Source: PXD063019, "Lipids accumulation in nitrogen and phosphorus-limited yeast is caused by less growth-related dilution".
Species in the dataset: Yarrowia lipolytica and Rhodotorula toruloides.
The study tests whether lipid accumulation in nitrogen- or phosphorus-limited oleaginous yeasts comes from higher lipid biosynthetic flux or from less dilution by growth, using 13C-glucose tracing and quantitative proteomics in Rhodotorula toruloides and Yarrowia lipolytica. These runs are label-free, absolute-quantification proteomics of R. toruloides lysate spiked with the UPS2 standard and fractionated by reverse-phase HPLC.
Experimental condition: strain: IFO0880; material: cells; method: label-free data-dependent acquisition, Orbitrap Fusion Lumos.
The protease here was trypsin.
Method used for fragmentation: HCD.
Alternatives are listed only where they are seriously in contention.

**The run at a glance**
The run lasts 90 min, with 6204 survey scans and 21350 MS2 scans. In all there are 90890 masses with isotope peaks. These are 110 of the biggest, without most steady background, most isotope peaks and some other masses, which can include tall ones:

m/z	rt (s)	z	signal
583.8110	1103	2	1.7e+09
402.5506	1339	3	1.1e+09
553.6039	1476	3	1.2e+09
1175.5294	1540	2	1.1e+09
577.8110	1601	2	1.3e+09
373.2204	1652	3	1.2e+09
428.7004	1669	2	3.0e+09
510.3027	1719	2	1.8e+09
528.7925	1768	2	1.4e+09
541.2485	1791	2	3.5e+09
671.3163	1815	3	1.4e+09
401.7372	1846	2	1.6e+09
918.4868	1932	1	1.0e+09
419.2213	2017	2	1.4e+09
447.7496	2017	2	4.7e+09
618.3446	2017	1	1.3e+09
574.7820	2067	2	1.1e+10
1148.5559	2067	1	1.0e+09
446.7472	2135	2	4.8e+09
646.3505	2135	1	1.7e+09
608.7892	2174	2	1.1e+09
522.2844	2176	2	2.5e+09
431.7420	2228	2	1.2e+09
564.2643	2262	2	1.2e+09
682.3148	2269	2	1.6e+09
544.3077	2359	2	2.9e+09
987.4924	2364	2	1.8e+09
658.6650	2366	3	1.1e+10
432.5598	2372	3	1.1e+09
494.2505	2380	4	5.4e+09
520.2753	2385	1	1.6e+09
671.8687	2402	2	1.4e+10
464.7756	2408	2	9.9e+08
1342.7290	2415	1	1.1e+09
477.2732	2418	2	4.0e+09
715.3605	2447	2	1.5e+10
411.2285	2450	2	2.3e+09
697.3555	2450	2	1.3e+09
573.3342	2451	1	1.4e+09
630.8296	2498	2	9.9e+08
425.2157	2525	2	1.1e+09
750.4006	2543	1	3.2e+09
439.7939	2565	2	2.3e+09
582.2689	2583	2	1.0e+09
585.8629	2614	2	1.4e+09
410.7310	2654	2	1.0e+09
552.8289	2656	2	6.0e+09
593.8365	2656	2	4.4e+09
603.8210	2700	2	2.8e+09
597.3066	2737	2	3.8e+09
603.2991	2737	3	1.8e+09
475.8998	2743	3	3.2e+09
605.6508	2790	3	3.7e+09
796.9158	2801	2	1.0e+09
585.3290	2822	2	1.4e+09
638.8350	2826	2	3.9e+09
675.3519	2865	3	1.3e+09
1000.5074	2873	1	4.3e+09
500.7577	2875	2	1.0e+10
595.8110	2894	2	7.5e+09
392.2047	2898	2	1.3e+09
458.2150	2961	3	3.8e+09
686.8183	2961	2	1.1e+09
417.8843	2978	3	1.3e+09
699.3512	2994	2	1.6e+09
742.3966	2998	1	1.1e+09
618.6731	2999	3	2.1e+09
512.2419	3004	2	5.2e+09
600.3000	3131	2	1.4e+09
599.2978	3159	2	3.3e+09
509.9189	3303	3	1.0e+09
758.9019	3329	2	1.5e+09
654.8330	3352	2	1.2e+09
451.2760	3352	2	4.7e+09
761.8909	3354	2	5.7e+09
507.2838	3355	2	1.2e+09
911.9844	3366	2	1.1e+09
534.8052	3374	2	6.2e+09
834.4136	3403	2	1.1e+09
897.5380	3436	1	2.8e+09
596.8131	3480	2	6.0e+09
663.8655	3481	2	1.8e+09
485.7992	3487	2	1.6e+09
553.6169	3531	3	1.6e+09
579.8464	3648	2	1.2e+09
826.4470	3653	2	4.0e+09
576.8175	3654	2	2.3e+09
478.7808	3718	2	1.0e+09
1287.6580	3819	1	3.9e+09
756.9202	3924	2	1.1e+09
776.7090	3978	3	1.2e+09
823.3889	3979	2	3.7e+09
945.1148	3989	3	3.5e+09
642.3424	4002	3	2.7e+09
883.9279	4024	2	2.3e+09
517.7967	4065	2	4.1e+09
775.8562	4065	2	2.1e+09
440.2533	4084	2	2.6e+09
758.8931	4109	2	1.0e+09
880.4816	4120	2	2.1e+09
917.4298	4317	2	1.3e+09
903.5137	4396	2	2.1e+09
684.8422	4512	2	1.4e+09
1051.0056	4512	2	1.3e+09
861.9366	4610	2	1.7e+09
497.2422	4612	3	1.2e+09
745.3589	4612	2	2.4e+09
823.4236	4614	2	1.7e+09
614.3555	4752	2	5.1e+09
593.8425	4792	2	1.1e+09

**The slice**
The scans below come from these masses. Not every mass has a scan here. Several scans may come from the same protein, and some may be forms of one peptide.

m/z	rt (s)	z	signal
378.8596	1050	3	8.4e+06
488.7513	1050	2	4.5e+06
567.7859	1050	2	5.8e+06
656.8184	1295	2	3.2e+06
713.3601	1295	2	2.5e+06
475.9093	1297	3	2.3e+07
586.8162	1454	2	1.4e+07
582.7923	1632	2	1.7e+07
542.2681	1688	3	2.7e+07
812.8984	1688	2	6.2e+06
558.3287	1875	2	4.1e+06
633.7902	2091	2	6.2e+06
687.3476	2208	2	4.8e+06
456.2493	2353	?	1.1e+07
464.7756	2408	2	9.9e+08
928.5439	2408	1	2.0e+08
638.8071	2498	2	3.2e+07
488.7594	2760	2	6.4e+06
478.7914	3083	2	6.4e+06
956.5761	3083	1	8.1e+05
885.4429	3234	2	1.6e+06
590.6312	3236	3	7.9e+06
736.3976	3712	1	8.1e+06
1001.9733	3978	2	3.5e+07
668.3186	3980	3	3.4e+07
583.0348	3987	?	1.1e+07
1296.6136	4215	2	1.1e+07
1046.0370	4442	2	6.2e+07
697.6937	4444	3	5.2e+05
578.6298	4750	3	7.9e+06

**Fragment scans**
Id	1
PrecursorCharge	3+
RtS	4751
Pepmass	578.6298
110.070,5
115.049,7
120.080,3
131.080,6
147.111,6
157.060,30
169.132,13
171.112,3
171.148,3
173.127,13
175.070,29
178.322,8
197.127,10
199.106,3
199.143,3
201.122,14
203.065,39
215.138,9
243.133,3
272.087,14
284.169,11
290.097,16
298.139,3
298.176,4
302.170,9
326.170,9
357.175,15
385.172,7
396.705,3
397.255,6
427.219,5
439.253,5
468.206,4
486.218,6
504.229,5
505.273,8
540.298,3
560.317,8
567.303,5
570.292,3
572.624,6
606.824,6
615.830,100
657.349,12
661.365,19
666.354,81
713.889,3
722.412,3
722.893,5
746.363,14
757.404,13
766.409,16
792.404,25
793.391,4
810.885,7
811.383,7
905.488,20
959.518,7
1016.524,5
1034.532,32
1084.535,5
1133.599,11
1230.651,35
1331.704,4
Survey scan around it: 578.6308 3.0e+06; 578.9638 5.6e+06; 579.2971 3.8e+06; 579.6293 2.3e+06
Fragment assignments:
y1 147.111
y2 284.169
y3 397.255
y4 560.317
y5 661.365
y6 792.404
y6++ 396.705
y7 905.488
y8 1034.532
y9 1133.599
y9++ 567.303
y10 1230.651
y10++ 615.830
y11 1331.704
y11++ 666.354
y12++ 722.893
y13++ 766.409
b2 203.065
b3 290.097
b5 504.229
y8-H2O 1016.524
y10-H2O++ 606.824
y11-H2O++ 657.349
y12-H2O++ 713.889
y13-H2O++ 757.404
b3-H2O 272.087
b4-H2O 385.172
b5-H2O 486.218
b8-H2O 811.383
a2 175.070
parent-H2O+++ 572.624
int(PV-CO) 169.132
int(TP-CO) 171.112
int(SL-CO) 173.127
int(PV) 197.127
int(TP) 199.106
int(SL) 201.122
int(LT) 215.138
int(EL) 243.133
int(TPV) 298.176
int(SLT) 302.170
int(PVE) 326.170
int(TPVE) 427.219
int(PVEL) 439.253
int(PVELM) 570.292
imm(H) 110.070
Best hit: SDSLTPVELMTYLHK [0.99]

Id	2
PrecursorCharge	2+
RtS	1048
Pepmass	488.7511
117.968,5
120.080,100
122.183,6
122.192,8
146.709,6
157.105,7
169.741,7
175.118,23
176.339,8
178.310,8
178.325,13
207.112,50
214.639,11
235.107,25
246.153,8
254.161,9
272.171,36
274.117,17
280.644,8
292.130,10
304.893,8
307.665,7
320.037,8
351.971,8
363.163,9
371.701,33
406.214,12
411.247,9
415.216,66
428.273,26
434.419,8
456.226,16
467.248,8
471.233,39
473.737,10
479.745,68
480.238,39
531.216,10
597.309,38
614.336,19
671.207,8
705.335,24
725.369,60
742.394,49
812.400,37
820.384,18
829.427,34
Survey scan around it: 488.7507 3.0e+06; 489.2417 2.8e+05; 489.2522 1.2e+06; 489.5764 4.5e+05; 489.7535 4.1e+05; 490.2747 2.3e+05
Fragment assignments:
y1 175.118
y2 272.171
y3 428.273
y5 614.336
y7 742.394
y7++ 371.701
y8 829.427
y8++ 415.216
b2 235.107
b3 292.130
b4 363.163
b7 705.335
y2-H2O 254.161
y3-NH3 411.247
y5-NH3 597.309
y7-NH3 725.369
y8-NH3 812.400
y8-H2O++ 406.214
b3-H2O 274.117
b6-H2O 531.216
a2 207.112
parent-H2O++ 479.745
parent-NH3++ 480.238
imm(F) 120.080
Best hit: FSGAGERPR [0.99]

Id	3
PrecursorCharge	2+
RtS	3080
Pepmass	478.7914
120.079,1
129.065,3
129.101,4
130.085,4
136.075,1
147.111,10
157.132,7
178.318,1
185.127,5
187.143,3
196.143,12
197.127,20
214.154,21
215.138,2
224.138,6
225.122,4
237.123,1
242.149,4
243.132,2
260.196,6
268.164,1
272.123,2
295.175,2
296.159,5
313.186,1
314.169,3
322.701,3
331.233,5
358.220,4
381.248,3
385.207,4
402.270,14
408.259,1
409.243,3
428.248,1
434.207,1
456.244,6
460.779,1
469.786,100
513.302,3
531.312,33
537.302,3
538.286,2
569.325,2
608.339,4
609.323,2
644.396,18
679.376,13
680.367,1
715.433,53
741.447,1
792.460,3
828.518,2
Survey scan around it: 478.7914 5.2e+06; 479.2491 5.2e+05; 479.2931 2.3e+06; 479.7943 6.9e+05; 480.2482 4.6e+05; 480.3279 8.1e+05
Fragment assignments:
y1 147.111
y2 260.196
y3 331.233
y4 402.270
y5 531.312
y6 644.396
y6++ 322.701
y7 715.433
y7++ 358.220
y8 828.518
b2 242.149
b3 313.186
y1-H2O 129.101
y1-NH3 130.085
b2-H2O 224.138
b2-NH3 225.122
b3-H2O 295.175
b3-NH3 296.159
b4-H2O 408.259
b4-NH3 409.243
b5-H2O 537.302
b5-NH3 538.286
b6-H2O 608.339
b6-NH3 609.323
b7-H2O 679.376
b8-H2O 792.460
a2 214.154
parent-H2O++ 469.786
int(IA-CO) 157.132
int(IA) 185.127
int(LQ[Deamidated]-CO) 215.138
int(LQ[Deamidated]) 243.132
int(Q[Deamidated]AA) 272.123
int(ALQ[Deamidated]) 314.169
int(ALQ[Deamidated]A) 385.207
Best hit: QIALQ[Deamidated]AAIK [0.99]

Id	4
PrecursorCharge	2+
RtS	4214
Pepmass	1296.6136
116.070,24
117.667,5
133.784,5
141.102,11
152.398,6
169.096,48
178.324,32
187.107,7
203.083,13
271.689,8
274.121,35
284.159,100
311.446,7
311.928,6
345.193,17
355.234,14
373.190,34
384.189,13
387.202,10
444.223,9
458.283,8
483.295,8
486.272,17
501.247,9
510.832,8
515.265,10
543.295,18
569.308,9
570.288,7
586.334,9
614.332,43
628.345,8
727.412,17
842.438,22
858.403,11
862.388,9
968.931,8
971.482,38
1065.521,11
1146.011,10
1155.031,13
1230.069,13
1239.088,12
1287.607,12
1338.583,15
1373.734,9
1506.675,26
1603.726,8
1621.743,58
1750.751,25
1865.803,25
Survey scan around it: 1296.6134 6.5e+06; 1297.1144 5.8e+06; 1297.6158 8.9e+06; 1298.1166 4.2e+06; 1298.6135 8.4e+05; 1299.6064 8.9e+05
Fragment assignments:
y1 116.070
y2 187.107
y3 284.159
y7 570.288
y12 1065.521
y18 1621.743
y20 1865.803
b2 203.083
b3 274.121
b4 373.190
b5 486.272
b6 543.295
b7 614.332
b8 727.412
b9 842.438
b10 971.482
b25++ 1155.031
b27++ 1239.088
y2-H2O 169.096
y17-H2O 1506.675
y18-H2O 1603.726
b27-H2O++ 1230.069
a4 345.193
a7 586.334
parent-H2O++ 1287.607
int(AAVL) 355.234
Best hit: MAAVLGALDEPSGAEDHIASSAGGTPAP [0.99]

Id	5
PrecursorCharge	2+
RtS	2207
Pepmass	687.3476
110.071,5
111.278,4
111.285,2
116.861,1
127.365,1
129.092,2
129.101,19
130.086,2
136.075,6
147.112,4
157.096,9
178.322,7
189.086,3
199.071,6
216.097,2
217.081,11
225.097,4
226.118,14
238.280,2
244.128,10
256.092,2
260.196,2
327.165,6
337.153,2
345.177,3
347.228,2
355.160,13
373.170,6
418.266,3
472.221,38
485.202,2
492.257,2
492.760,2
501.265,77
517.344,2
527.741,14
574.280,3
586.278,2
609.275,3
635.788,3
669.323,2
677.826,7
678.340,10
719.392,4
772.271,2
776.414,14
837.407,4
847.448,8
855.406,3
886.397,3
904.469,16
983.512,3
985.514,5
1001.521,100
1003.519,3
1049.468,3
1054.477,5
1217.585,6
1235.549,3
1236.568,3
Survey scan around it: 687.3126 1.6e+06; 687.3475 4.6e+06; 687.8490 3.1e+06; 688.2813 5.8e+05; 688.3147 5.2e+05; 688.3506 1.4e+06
Fragment assignments:
y1 147.112
y2 260.196
y3 347.228
y4 418.266
y7 719.392
y8 776.414
y9 847.448
y10 904.469
y11 1001.521
y11++ 501.265
y13 1217.585
b2 157.096
b3 244.128
b4 373.170
y1-NH3 130.086
y11-H2O 983.512
y11-H2O++ 492.257
b3-H2O 226.118
b4-H2O 355.160
a2 129.101
a4 345.177
parent-H2O++ 678.340
int(SE-CO) 189.086
int(SE-H2O) 199.071
int(AGS) 216.097
int(SE) 217.081
y11-H2O++ 13C 492.760
Best hit: GVSEPGAGSDVASIK [0.99]

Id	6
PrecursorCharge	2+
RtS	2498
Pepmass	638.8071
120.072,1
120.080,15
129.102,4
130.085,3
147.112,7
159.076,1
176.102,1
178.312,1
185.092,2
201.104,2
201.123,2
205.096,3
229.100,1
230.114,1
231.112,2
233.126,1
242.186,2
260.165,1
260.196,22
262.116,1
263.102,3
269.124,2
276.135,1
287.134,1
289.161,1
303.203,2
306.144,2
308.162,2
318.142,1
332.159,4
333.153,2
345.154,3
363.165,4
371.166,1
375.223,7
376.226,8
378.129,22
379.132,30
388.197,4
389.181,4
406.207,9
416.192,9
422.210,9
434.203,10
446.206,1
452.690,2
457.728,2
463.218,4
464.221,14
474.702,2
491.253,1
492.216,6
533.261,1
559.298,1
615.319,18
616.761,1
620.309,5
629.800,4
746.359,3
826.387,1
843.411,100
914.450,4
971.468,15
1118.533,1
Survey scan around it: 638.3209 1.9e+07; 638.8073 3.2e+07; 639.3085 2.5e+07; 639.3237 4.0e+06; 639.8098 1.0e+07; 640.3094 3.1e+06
Fragment assignments:
y3 289.161
y6 615.319
y6++ 308.162
y7 746.359
y8 843.411
y8++ 422.210
y9 914.450
y9++ 457.728
y10 971.468
y11 1118.533
b2 159.076
b3 306.144
b4 363.165
b5 434.203
y8-NH3 826.387
b4-H2O 345.154
b5-H2O 416.192
a5 406.207
parent-H2O++ 629.800
int(PM-CO) 201.104
int(GF) 205.096
int(PM) 229.100
int(TQ) 230.114
int(GFG) 262.116
int(TQG-H2O) 269.124
int(FGA) 276.135
int(TQG) 287.134
int(GFGA) 333.153
imm(F) 120.080
Best hit: TGFGAPMPTQGGR [0.99]

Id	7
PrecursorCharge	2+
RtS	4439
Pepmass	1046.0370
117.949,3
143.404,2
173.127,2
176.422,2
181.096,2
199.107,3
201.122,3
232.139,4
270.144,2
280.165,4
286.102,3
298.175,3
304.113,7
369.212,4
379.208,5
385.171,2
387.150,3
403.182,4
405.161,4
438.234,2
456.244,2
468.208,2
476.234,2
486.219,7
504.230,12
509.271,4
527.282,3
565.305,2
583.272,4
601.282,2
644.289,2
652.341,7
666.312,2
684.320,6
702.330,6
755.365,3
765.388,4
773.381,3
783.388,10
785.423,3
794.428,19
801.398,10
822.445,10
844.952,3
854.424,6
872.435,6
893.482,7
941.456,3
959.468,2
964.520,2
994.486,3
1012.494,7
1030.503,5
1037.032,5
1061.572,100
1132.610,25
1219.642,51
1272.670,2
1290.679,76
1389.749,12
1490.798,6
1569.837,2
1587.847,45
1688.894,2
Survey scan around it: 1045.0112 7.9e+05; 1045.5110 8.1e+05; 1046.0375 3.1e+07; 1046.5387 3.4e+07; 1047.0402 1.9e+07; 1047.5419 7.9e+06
Fragment assignments:
y2 232.139
y3 379.208
y5 565.305
y6 652.341
y8 822.445
y9 893.482
y10 964.520
y11 1061.572
y12 1132.610
y13 1219.642
y14 1290.679
y15 1389.749
y16 1490.798
y17 1587.847
y17++ 794.428
y18 1688.894
y18++ 844.952
b2 201.122
b4 403.182
b5 504.230
b6 601.282
b7 702.330
b8 801.398
b9 872.435
b10 959.468
b11 1030.503
y14-H2O 1272.670
y17-H2O 1569.837
y17-H2O++ 785.423
b3-H2O 270.144
b4-H2O 385.171
b5-H2O 486.219
b6-H2O 583.272
b7-H2O 684.320
b8-H2O 783.388
b9-H2O 854.424
b10-H2O 941.456
b11-H2O 1012.494
a2 173.127
a5 476.234
parent-H2O++ 1037.032
int(TP-H2O) 181.096
int(TP) 199.107
int(PTV-H2O) 280.165
int(TSD-H2O) 286.102
int(PTV) 298.175
int(TSD) 304.113
int(PTVA) 369.212
int(TSDT) 405.161
int(PTVAS) 456.244
int(PTVASA) 527.282
Best hit: VTSDTPTVASAPAAGLSSVFGR [0.99]

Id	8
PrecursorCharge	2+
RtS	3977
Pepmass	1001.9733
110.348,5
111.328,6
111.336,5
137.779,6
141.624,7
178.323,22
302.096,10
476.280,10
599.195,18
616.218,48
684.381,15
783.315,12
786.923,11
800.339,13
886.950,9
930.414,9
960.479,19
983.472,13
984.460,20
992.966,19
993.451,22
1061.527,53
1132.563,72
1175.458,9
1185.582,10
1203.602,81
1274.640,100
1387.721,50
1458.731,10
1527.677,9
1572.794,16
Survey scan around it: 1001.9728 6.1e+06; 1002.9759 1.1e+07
Fragment assignments:
y4 476.280
y6 684.381
y8 960.479
y9 1061.527
y10 1132.563
y11 1203.602
y12 1274.640
y13 1387.721
y15 1572.794
y17++ 886.950
b3 302.096
b6 616.218
b8 800.339
b15 1527.677
y11-H2O 1185.582
b6-NH3 599.195
b8-NH3 783.315
parent-H2O++ 992.966
parent-NH3++ 993.451
Best hit: DDAENALAAATFEHATLSR [0.99]

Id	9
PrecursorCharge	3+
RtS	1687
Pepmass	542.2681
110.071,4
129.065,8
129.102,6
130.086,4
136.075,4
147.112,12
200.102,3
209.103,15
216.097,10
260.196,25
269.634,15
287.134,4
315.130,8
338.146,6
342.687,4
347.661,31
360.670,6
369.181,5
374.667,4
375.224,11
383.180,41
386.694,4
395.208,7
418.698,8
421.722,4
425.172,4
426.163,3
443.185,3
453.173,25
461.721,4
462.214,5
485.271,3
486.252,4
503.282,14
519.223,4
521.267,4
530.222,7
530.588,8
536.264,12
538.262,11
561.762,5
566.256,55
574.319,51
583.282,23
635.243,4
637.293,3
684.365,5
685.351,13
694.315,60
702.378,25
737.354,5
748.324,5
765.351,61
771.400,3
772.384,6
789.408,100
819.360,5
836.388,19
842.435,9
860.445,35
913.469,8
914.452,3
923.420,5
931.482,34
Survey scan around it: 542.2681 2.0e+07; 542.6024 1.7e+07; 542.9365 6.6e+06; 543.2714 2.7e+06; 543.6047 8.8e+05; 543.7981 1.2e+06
Fragment assignments:
y1 147.112
y2 260.196
y3 375.224
y4 503.282
y5 574.319
y6 702.378
y7 789.408
y7++ 395.208
y8 860.445
y9 931.482
b2 209.103
b3 338.146
b4 453.173
b5 566.256
b6 694.315
b6++ 347.661
b7 765.351
b7++ 383.180
b8 836.388
b8++ 418.698
b9 923.420
b9++ 462.214
b11++ 561.762
y1-H2O 129.102
y1-NH3 130.086
y4-H2O 485.271
y4-NH3 486.252
y6-H2O 684.365
y6-NH3 685.351
y6-H2O++ 342.687
y7-H2O 771.400
y7-NH3 772.384
y7-NH3++ 386.694
y8-H2O 842.435
y8-H2O++ 421.722
y9-H2O 913.469
y9-NH3 914.452
y10-H2O++ 521.267
b7-NH3 748.324
b7-NH3++ 374.667
b8-NH3 819.360
a5 538.262
a7 737.354
parent-H2O+++ 536.264
int(QA) 200.102
int(SQ) 216.097
int(ASQ) 287.134
int(AQD) 315.130
int(QAQD) 443.185
imm(H) 110.071
Best hit: AHEDIQAASQAQDIK [0.99]

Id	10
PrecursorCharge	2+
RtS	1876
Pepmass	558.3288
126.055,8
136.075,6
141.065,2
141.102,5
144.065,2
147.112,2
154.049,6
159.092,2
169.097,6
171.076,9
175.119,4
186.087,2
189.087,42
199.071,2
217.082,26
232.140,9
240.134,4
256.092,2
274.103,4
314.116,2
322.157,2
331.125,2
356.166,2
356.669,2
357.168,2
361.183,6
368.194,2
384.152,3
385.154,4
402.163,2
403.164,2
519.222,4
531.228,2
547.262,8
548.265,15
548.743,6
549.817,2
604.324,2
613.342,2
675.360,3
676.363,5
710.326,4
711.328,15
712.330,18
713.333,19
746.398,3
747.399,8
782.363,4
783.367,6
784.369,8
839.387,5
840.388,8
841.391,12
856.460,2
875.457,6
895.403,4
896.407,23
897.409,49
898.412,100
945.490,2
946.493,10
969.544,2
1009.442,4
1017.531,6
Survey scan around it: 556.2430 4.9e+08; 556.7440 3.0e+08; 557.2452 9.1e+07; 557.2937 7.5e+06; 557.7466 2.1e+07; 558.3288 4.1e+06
Fragment assignments:
y1 147.112
b7 613.342
b10 856.460
b11 969.544
parent-NH3++ 549.817
Best hit: RGSAAAVVGSLK [0.90]

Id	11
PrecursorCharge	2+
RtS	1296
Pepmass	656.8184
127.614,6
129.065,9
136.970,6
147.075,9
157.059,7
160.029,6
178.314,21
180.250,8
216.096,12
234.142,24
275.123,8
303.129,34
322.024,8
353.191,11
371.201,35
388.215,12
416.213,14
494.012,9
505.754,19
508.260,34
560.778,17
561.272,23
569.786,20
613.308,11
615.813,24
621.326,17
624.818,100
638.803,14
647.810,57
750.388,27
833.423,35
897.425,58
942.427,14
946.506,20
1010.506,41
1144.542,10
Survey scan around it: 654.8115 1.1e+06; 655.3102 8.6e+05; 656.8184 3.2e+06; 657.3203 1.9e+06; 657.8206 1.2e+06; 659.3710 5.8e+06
Fragment assignments:
y2 234.142
y3 371.201
y4 508.260
y6 750.388
y7 897.425
y8 1010.506
y8++ 505.754
y9++ 569.786
y10++ 613.308
b3 303.129
b4 416.213
b8 942.427
y3-H2O 353.191
y7-CH4SO 833.423
y8-CH4SO 946.506
y9-H2O++ 560.778
y9-NH3++ 561.272
b2-H2O 157.059
a2 147.075
a4 388.215
parent-CH4SO++ 624.818
parent-H2O++ 647.810
int(SQ) 216.096
int(HH) 275.123
Best hit: SSQIM[Oxidation]ELHHSK [0.99]

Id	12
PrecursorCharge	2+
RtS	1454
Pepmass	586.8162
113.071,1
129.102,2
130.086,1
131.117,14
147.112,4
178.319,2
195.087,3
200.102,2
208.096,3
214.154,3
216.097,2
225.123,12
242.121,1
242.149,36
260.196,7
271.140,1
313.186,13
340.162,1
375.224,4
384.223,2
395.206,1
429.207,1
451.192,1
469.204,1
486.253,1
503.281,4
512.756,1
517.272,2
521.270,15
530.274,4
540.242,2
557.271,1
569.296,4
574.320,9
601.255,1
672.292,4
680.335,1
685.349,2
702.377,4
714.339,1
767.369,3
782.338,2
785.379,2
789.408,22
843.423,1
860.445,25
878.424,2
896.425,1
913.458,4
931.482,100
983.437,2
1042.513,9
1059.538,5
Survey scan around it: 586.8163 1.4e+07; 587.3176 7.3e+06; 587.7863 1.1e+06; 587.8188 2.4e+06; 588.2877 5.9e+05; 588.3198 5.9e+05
Against scan 9, the neutral mass is about 452.16 Da lighter. Recurring here: scan 9's y3, y4, y5, y6, y7, y7++, y8 and y9. Shifted by that mass: that scan's b6 to 242.149 (b2 here), b7 to 313.186 (b3 here), b8 to 384.223 (b4 here).
Fragment assignments:
y1 147.112
y2 260.196
y3 375.224
y4 503.281
y5 574.320
y6 702.377
y7 789.408
y7++ 395.206
y8 860.445
y9 931.482
y10 1059.538
y10++ 530.274
b2 242.149
b3 313.186
b4 384.223
y1-H2O 129.102
y1-NH3 130.086
y4-NH3 486.253
y6-NH3 685.349
y8-NH3 843.423
y10-NH3 1042.513
y10-H2O++ 521.270
b2-NH3 225.123
a2 214.154
int(QA) 200.102
int(SQ) 216.097
int(QAA) 271.140
Best hit: IQAASQAQDIK [0.99]

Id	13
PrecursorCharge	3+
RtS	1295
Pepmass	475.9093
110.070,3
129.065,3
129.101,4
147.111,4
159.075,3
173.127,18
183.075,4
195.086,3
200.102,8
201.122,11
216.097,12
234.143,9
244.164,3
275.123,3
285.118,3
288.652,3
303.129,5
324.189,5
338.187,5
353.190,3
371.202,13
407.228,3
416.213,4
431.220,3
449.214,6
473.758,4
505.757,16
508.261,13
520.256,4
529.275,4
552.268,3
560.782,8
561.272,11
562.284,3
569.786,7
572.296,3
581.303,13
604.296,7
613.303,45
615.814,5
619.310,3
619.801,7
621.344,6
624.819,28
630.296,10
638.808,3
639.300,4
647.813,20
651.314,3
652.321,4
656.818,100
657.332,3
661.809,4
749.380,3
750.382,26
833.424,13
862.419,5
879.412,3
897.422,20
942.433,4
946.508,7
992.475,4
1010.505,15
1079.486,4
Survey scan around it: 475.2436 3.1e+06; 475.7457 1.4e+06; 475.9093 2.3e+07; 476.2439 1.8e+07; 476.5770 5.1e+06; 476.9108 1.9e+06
Against scan 11, the neutral mass is about 113.08 Da heavier. The two peak together, so the shorter may have broken off the longer in the ion source. Recurring here: that scan's y3, y4, y6, y7, y8, y8++, y9++ and y10++. Shifted by that mass: scan 11's b3 to 416.213 (b4 here).
Fragment assignments:
y1 147.111
y2 234.143
y3 371.202
y4 508.261
y5 621.344
y6 750.382
y7 897.422
y7++ 449.214
y8 1010.505
y8++ 505.757
y9++ 569.786
y10++ 613.303
y11++ 656.818
b2 201.122
b4 416.213
y1-H2O 129.101
y3-H2O 353.190
y7-CH4SO 833.424
y7-H2O 879.412
y8-CH4SO 946.508
y8-CH4SO++ 473.758
y9-H2O++ 560.782
y9-NH3++ 561.272
y10-CH4SO++ 581.303
y10-H2O++ 604.296
y11-CH4SO++ 624.819
y11-H2O++ 647.813
a2 173.127
int(SQ) 216.097
int(HH) 275.123
int(SSQ-H2O) 285.118
int(SSQ) 303.129
imm(H) 110.070
Best hit: ISSQIM[Oxidation]ELHHSK [0.99]

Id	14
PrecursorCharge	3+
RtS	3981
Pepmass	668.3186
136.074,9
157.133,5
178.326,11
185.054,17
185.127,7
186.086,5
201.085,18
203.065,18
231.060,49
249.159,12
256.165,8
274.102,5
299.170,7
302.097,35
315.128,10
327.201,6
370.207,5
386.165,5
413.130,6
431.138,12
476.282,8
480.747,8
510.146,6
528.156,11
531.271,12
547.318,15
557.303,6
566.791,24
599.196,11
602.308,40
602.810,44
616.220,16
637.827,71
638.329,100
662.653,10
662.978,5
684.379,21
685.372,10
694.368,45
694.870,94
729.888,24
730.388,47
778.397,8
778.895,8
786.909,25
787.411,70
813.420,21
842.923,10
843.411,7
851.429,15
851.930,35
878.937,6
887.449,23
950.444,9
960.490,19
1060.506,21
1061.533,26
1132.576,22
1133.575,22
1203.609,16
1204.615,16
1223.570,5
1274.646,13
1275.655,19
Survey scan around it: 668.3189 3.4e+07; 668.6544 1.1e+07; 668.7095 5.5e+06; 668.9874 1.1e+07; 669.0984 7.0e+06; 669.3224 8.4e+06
Same neutral mass as scan 8, in a different charge state and at about the same time. The peaks in common include scan 8's b6, y4, y6, y8, y9, y10, y11 and y12.
Fragment assignments:
y4 476.282
y5 547.318
y6 684.379
y7 813.420
y8 960.490
y8++ 480.747
y9 1061.533
y9++ 531.271
y10 1132.576
y10++ 566.791
y11 1203.609
y11++ 602.308
y12 1274.646
y12++ 637.827
y13++ 694.368
y14++ 729.888
y15++ 786.909
y16++ 851.429
b2 231.060
b3 302.097
b4 431.138
b6 616.220
y15-NH3++ 778.397
y16-NH3++ 842.923
b4-H2O 413.130
b5-NH3 528.156
b6-NH3 599.196
a2 203.065
a3 274.102
int(AL-CO) 157.133
int(AL) 185.127
int(NA) 186.086
int(AE) 201.085
int(ALA) 256.165
int(NAL) 299.170
int(AEN) 315.128
int(ALAA) 327.201
int(NALA) 370.207
int(AENA) 386.165
y11++ 13C 602.810
y12++ 13C 638.329
y15-NH3++ 13C 778.895
y10 13C 1133.575
y11 13C 1204.615
y12 13C 1275.655
Best hit: DDAENALAAATFEHATLSR [0.99]

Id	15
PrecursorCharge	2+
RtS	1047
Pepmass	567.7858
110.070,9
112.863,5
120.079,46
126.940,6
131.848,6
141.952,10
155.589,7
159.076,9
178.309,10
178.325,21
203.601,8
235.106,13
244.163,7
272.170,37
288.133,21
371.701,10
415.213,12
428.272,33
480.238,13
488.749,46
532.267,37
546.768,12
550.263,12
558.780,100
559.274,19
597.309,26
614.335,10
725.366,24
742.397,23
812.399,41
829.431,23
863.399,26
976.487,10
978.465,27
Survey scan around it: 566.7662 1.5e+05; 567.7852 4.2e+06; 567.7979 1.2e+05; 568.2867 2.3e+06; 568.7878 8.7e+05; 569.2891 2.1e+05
Compared with scan 2, the neutral mass is about 158.07 Da heavier. The two peak together, so the shorter may have broken off the longer in the ion source. Recurring here: scan 2's y2, y3, y5, y7, y7++, y8 and y8++. Shifted by that mass: scan 2's b7 to 863.399 (b9 here).
Fragment assignments:
y2 272.170
y3 428.272
y5 614.335
y7 742.397
y7++ 371.701
y8 829.431
y8++ 415.213
y9 976.487
y9++ 488.749
y10++ 532.267
b2 159.076
b9 863.399
y5-NH3 597.309
y7-NH3 725.366
y8-NH3 812.399
y9-NH3++ 480.238
b3-H2O 288.133
parent-H2O++ 558.780
parent-NH3++ 559.274
int(SF) 235.106
imm(F) 120.079
Best hit: ASFSGAGERPR [0.99]

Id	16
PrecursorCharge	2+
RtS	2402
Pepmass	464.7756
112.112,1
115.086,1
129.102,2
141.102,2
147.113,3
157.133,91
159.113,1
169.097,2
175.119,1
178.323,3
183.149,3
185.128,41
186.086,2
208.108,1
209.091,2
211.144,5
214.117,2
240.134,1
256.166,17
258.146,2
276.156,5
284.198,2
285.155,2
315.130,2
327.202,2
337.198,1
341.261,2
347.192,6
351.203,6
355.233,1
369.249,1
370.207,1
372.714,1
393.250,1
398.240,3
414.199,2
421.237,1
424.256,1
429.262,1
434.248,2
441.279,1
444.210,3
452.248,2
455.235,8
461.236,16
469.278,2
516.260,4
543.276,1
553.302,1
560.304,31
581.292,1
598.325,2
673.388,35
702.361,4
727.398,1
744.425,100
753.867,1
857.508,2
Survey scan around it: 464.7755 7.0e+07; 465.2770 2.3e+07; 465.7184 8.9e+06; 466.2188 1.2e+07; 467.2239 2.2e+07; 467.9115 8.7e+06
Fragment assignments:
y1 147.113
y2 276.156
y3 347.192
y4 461.236
y5 560.304
y6 673.388
y6++ 337.198
y7 744.425
y7++ 372.714
y8 857.508
y8++ 429.262
b2 185.128
b3 256.166
b4 369.249
y1-H2O 129.102
y2-H2O 258.146
y4-NH3 444.210
y5-NH3 543.276
y7-NH3 727.398
a2 157.133
int(NA) 186.086
int(VN) 214.117
int(ALV) 284.198
int(VNA) 285.155
int(NAE) 315.130
int(LVN) 327.202
int(ALVN) 398.240
int(VNAE) 414.199
Best hit: ALALVNAEK [0.99]

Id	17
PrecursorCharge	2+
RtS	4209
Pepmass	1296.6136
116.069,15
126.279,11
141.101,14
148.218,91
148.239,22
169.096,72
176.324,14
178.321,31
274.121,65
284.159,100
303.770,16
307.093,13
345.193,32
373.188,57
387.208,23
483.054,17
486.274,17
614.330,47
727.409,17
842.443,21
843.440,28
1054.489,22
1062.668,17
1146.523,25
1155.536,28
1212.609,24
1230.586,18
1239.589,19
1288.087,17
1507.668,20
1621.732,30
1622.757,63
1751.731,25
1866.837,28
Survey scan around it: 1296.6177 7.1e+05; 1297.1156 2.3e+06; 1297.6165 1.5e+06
The same precursor as scan 4 and at about the same time. Recurring here: scan 4's b4, b5, b7, b8, b9, y1, y3 and y18.
Fragment assignments:
y1 116.069
y3 284.159
y18 1621.732
b3 274.121
b4 373.188
b5 486.274
b7 614.330
b8 727.409
b9 842.443
b13 1212.609
y2-H2O 169.096
a4 345.193
parent-NH3++ 1288.087
Best hit: MAAVLGALDEPSGAEDHIASSAGGTPAP [0.90]

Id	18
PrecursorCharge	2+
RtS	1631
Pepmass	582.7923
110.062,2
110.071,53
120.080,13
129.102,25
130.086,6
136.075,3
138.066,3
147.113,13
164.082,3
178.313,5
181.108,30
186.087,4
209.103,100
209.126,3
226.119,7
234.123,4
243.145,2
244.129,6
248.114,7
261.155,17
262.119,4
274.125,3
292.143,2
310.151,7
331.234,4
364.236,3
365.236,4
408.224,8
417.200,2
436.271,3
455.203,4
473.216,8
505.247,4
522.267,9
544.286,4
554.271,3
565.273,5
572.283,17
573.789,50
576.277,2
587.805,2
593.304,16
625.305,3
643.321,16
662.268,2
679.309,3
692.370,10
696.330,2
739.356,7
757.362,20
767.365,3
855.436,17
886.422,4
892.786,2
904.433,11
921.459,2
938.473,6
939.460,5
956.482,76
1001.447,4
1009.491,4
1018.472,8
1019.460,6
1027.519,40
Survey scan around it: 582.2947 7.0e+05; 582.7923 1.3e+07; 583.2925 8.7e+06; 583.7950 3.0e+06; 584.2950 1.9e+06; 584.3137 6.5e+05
Fragment assignments:
y1 147.113
y2 261.155
y3 408.224
y4 522.267
y5 593.304
y6 692.370
y7 855.436
y8 956.482
y9 1027.519
b2 209.103
b3 310.151
b4 473.216
b5 572.283
b6 643.321
b7 757.362
b8 904.433
b9 1018.472
y1-H2O 129.102
y1-NH3 130.086
y2-H2O 243.145
y2-NH3 244.129
y5-NH3 576.277
y8-H2O 938.473
y8-NH3 939.460
b3-H2O 292.143
b4-H2O 455.203
b5-H2O 554.271
b6-H2O 625.305
b7-H2O 739.356
b8-H2O 886.422
b9-NH3 1001.447
a2 181.108
a5 544.286
parent-H2O++ 573.789
int(AN) 186.087
int(NF-CO) 234.123
int(NF) 262.119
imm(H) 110.071
imm(F) 120.080
imm(Y) 136.075
Best hit: HATYVANFNK [0.99]

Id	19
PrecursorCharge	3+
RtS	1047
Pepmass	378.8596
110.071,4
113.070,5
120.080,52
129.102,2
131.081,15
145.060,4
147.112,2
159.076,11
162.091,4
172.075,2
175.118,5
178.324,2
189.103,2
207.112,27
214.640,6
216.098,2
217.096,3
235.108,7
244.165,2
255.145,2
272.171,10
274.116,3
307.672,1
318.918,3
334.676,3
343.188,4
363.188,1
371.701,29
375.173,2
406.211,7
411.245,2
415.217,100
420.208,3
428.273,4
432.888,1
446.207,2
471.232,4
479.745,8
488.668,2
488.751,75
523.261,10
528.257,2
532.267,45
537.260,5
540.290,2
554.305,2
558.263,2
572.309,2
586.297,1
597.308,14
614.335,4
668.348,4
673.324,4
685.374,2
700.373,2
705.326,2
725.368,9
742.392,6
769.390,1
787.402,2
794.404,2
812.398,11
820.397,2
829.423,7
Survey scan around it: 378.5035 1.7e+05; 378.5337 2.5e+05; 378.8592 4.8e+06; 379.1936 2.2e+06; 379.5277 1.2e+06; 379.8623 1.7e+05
Same neutral mass as scan 15, in a different charge state and at about the same time. Recurring here: that scan's y3, y5, y7, y7++, y8, y8++, y9++ and y10++.
Fragment assignments:
y1 175.118
y2 272.171
y3 428.273
y3++ 214.640
y5 614.335
y5++ 307.672
y6 685.374
y6++ 343.188
y7 742.392
y7++ 371.701
y8 829.423
y8++ 415.217
y9++ 488.751
y10++ 532.267
b2 159.076
y2-NH3 255.145
y3-NH3 411.245
y4-NH3 540.290
y5-NH3 597.308
y6-NH3 668.348
y6-NH3++ 334.676
y7-NH3 725.368
y7-NH3++ 363.188
y8-NH3 812.398
y8-H2O++ 406.211
y9-H2O++ 479.745
y10-H2O++ 523.261
a2 131.081
int(SG) 145.060
int(SF-CO) 207.112
int(SGA) 216.098
int(SF-H2O) 217.096
int(SF) 235.108
imm(F) 120.080
Best hit: ASFSGAGERPR [0.99]

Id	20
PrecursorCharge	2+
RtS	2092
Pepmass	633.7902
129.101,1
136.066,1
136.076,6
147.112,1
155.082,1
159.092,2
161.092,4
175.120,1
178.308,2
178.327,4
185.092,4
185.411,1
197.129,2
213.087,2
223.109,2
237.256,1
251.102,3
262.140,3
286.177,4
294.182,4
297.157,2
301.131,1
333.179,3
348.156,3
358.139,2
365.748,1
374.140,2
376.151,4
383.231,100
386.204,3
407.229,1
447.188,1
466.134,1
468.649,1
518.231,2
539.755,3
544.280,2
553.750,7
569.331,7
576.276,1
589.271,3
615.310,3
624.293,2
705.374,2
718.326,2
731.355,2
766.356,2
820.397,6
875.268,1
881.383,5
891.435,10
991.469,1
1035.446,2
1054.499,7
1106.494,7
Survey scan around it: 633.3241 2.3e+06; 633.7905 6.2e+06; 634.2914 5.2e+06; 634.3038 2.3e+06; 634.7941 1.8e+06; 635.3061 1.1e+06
Fragment assignments:
y2 161.092
y5 386.204
y7 705.374
y8 820.397
y9 891.435
y10 1054.499
y11++ 576.276
b2 213.087
b3 376.151
b4 447.188
b6 718.326
b7 881.383
b9 1035.446
b9++ 518.231
b10 1106.494
b10++ 553.750
b11++ 589.271
b3-H2O 358.139
a2 185.092
a3 348.156
int(PGAA) 297.157
int(PYADRY) 766.356
imm(Y) 136.076
Best hit: DPYADRYPGAAA [0.99]

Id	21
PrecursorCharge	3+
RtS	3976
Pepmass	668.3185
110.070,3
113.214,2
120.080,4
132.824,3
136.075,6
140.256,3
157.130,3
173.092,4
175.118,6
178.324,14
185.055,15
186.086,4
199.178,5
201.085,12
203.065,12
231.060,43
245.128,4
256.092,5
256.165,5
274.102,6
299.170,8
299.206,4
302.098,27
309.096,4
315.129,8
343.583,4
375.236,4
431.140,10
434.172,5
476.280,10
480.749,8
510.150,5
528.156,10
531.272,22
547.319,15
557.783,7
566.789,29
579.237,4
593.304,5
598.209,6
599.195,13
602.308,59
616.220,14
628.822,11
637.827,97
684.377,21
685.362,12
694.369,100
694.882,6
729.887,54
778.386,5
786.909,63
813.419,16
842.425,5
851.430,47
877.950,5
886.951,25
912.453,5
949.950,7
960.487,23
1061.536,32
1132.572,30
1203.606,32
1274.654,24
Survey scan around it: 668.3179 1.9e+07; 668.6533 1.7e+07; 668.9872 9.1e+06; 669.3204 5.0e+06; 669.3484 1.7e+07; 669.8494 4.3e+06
Same precursor as scan 14 and at about the same time. Shared peaks include that scan's y11, y11++, y12, y12++, y13++, y14++, y15++ and y16++.
Fragment assignments:
y1 175.118
y3 375.236
y4 476.280
y5 547.319
y6 684.377
y7 813.419
y8 960.487
y8++ 480.749
y9 1061.536
y9++ 531.272
y10 1132.572
y10++ 566.789
y11 1203.606
y11++ 602.308
y12 1274.654
y12++ 637.827
y13++ 694.369
y14++ 729.887
y15++ 786.909
y16++ 851.430
y17++ 886.951
b2 231.060
b3 302.098
b4 431.140
b6 616.220
y10-H2O++ 557.783
y11-H2O++ 593.304
y12-H2O++ 628.822
y13-H2O++ 685.362
y16-H2O++ 842.425
y17-H2O++ 877.950
b5-NH3 528.156
b6-H2O 598.209
b6-NH3 599.195
a2 203.065
a3 274.102
int(AT) 173.092
int(NA) 186.086
int(AE) 201.085
int(ALA) 256.165
int(NAL) 299.170
int(AEN) 315.129
imm(H) 110.070
imm(F) 120.080
Best hit: DDAENALAAATFEHATLSR [0.99]

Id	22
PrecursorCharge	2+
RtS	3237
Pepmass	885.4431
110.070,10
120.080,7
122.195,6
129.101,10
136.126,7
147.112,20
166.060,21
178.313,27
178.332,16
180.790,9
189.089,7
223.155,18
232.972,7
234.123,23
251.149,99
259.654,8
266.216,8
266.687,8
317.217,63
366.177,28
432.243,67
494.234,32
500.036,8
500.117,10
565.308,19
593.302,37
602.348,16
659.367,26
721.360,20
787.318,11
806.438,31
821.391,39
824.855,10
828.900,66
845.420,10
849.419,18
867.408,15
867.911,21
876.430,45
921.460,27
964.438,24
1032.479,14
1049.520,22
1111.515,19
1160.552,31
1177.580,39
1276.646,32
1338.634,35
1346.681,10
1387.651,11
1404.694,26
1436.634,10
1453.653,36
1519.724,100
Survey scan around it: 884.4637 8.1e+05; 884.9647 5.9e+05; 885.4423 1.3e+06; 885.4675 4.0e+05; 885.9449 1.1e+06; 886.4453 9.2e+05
Fragment assignments:
y1 147.112
y3 317.217
y4 432.243
y6 602.348
y7 659.367
y8 806.438
y9 921.460
y10 1049.520
y11 1177.580
y12 1276.646
y13 1404.694
y14 1519.724
y15++ 828.900
b2 251.149
b3 366.177
b4 494.234
b5 593.302
b6 721.360
b7 849.419
b8 964.438
b9 1111.515
b12 1338.634
b13 1453.653
y1-H2O 129.101
y11-NH3 1160.552
b13-NH3 1436.634
a2 223.155
a5 565.308
parent-H2O++ 876.430
imm(H) 110.070
imm(F) 120.080
Best hit: LHDQVQQDFGGLDGLK [0.99]

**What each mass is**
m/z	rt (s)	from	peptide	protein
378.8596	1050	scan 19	ASFSGAGERPR	Proteophosphoglycan ppg4 (A0A2T0A1C1)
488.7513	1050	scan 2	FSGAGERPR	Proteophosphoglycan ppg4 (A0A2T0A1C1)
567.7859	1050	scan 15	ASFSGAGERPR	Proteophosphoglycan ppg4 (A0A2T0A1C1)
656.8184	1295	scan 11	SSQIM[Oxidation]ELHHSK	Superoxide dismutase (A0A2T0A5F0)
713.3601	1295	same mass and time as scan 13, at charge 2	ISSQIM[Oxidation]ELHHSK	Superoxide dismutase (A0A2T0A5F0)
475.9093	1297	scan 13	ISSQIM[Oxidation]ELHHSK	Superoxide dismutase (A0A2T0A5F0)
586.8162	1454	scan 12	IQAASQAQDIK	Superoxide dismutase (A0A2T0A5F0)
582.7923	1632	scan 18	HATYVANFNK	Superoxide dismutase (A0A2T0A5F0)
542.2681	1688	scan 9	AHEDIQAASQAQDIK	Superoxide dismutase (A0A2T0A5F0)
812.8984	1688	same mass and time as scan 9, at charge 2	AHEDIQAASQAQDIK	Superoxide dismutase (A0A2T0A5F0)
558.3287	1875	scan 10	RGSAAAVVGSLK	Pin2-interacting protein X1 (A0A2T0A3K2)
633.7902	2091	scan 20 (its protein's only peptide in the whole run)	DPYADRYPGAAA	FGENESH: predicted gene_8.281 protein (A0A0K3CJ92) (rests on one peptide)
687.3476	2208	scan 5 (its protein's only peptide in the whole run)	GVSEPGAGSDVASIK	Medium-chain specific acyl-CoA dehydrogenase, mitochondrial (A0A061BBI1) (rests on one peptide)
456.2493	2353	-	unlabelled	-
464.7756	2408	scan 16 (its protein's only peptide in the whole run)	ALALVNAEK	RHTO0S09e03114g1_1 (A0A061BBQ2) (rests on one peptide)
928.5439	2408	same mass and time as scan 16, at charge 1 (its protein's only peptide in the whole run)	ALALVNAEK	RHTO0S09e03114g1_1 (A0A061BBQ2) (rests on one peptide)
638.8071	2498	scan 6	TGFGAPMPTQGGR	Proteophosphoglycan ppg4 (A0A2T0A1C1)
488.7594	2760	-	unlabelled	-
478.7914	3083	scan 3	QIALQ[Deamidated]AAIK	Superoxide dismutase (A0A2T0A5F0)
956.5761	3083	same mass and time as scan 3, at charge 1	QIALQ[Deamidated]AAIK	Superoxide dismutase (A0A2T0A5F0)
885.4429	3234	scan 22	LHDQVQQDFGGLDGLK	Superoxide dismutase (A0A2T0A5F0)
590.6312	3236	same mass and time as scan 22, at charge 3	LHDQVQQDFGGLDGLK	Superoxide dismutase (A0A2T0A5F0)
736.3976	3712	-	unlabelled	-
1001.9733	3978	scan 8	DDAENALAAATFEHATLSR	Proteophosphoglycan ppg4 (A0A2T0A1C1)
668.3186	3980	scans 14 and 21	DDAENALAAATFEHATLSR	Proteophosphoglycan ppg4 (A0A2T0A1C1)
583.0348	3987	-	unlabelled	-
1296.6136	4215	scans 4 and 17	MAAVLGALDEPSGAEDHIASSAGGTPAP	Symplekin tight junction protein C terminal-domain containing protein (A0A0K3CGS5)
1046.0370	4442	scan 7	VTSDTPTVASAPAAGLSSVFGR	Pin2-interacting protein X1 (A0A2T0A3K2)
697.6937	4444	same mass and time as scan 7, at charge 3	VTSDTPTVASAPAAGLSSVFGR	Pin2-interacting protein X1 (A0A2T0A3K2)
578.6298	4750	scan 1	SDSLTPVELMTYLHK	Symplekin tight junction protein C terminal-domain containing protein (A0A0K3CGS5)

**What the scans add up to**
- Scans 1, 4 and 17: 2 peptides of Symplekin tight junction protein C terminal-domain containing protein (FGENESH: predicted gene_9.101, A0A0K3CGS5). These scans cover residues 860-874 and 1013-1040 of its 1040 residues.
- Scans 2, 6, 8, 14, 15, 19 and 21: 4 peptides of Proteophosphoglycan ppg4 (AAT19DRAFT_9921, A0A2T0A1C1). These scans cover residues 784-794, 1331-1349 and 1447-1459 of its 2142 residues.
- Scans 3, 9, 11, 12, 13, 18 and 22: 7 peptides of Superoxide dismutase (AAT19DRAFT_15909, A0A2T0A5F0). These scans cover residues 33-44, 46-70, 72-80 and 112-127 of its 212 residues.
- Scans 7 and 10: 2 peptides of Pin2-interacting protein X1 (AAT19DRAFT_16518, A0A2T0A3K2). These scans cover residues 84-95 and 397-418 of its 487 residues.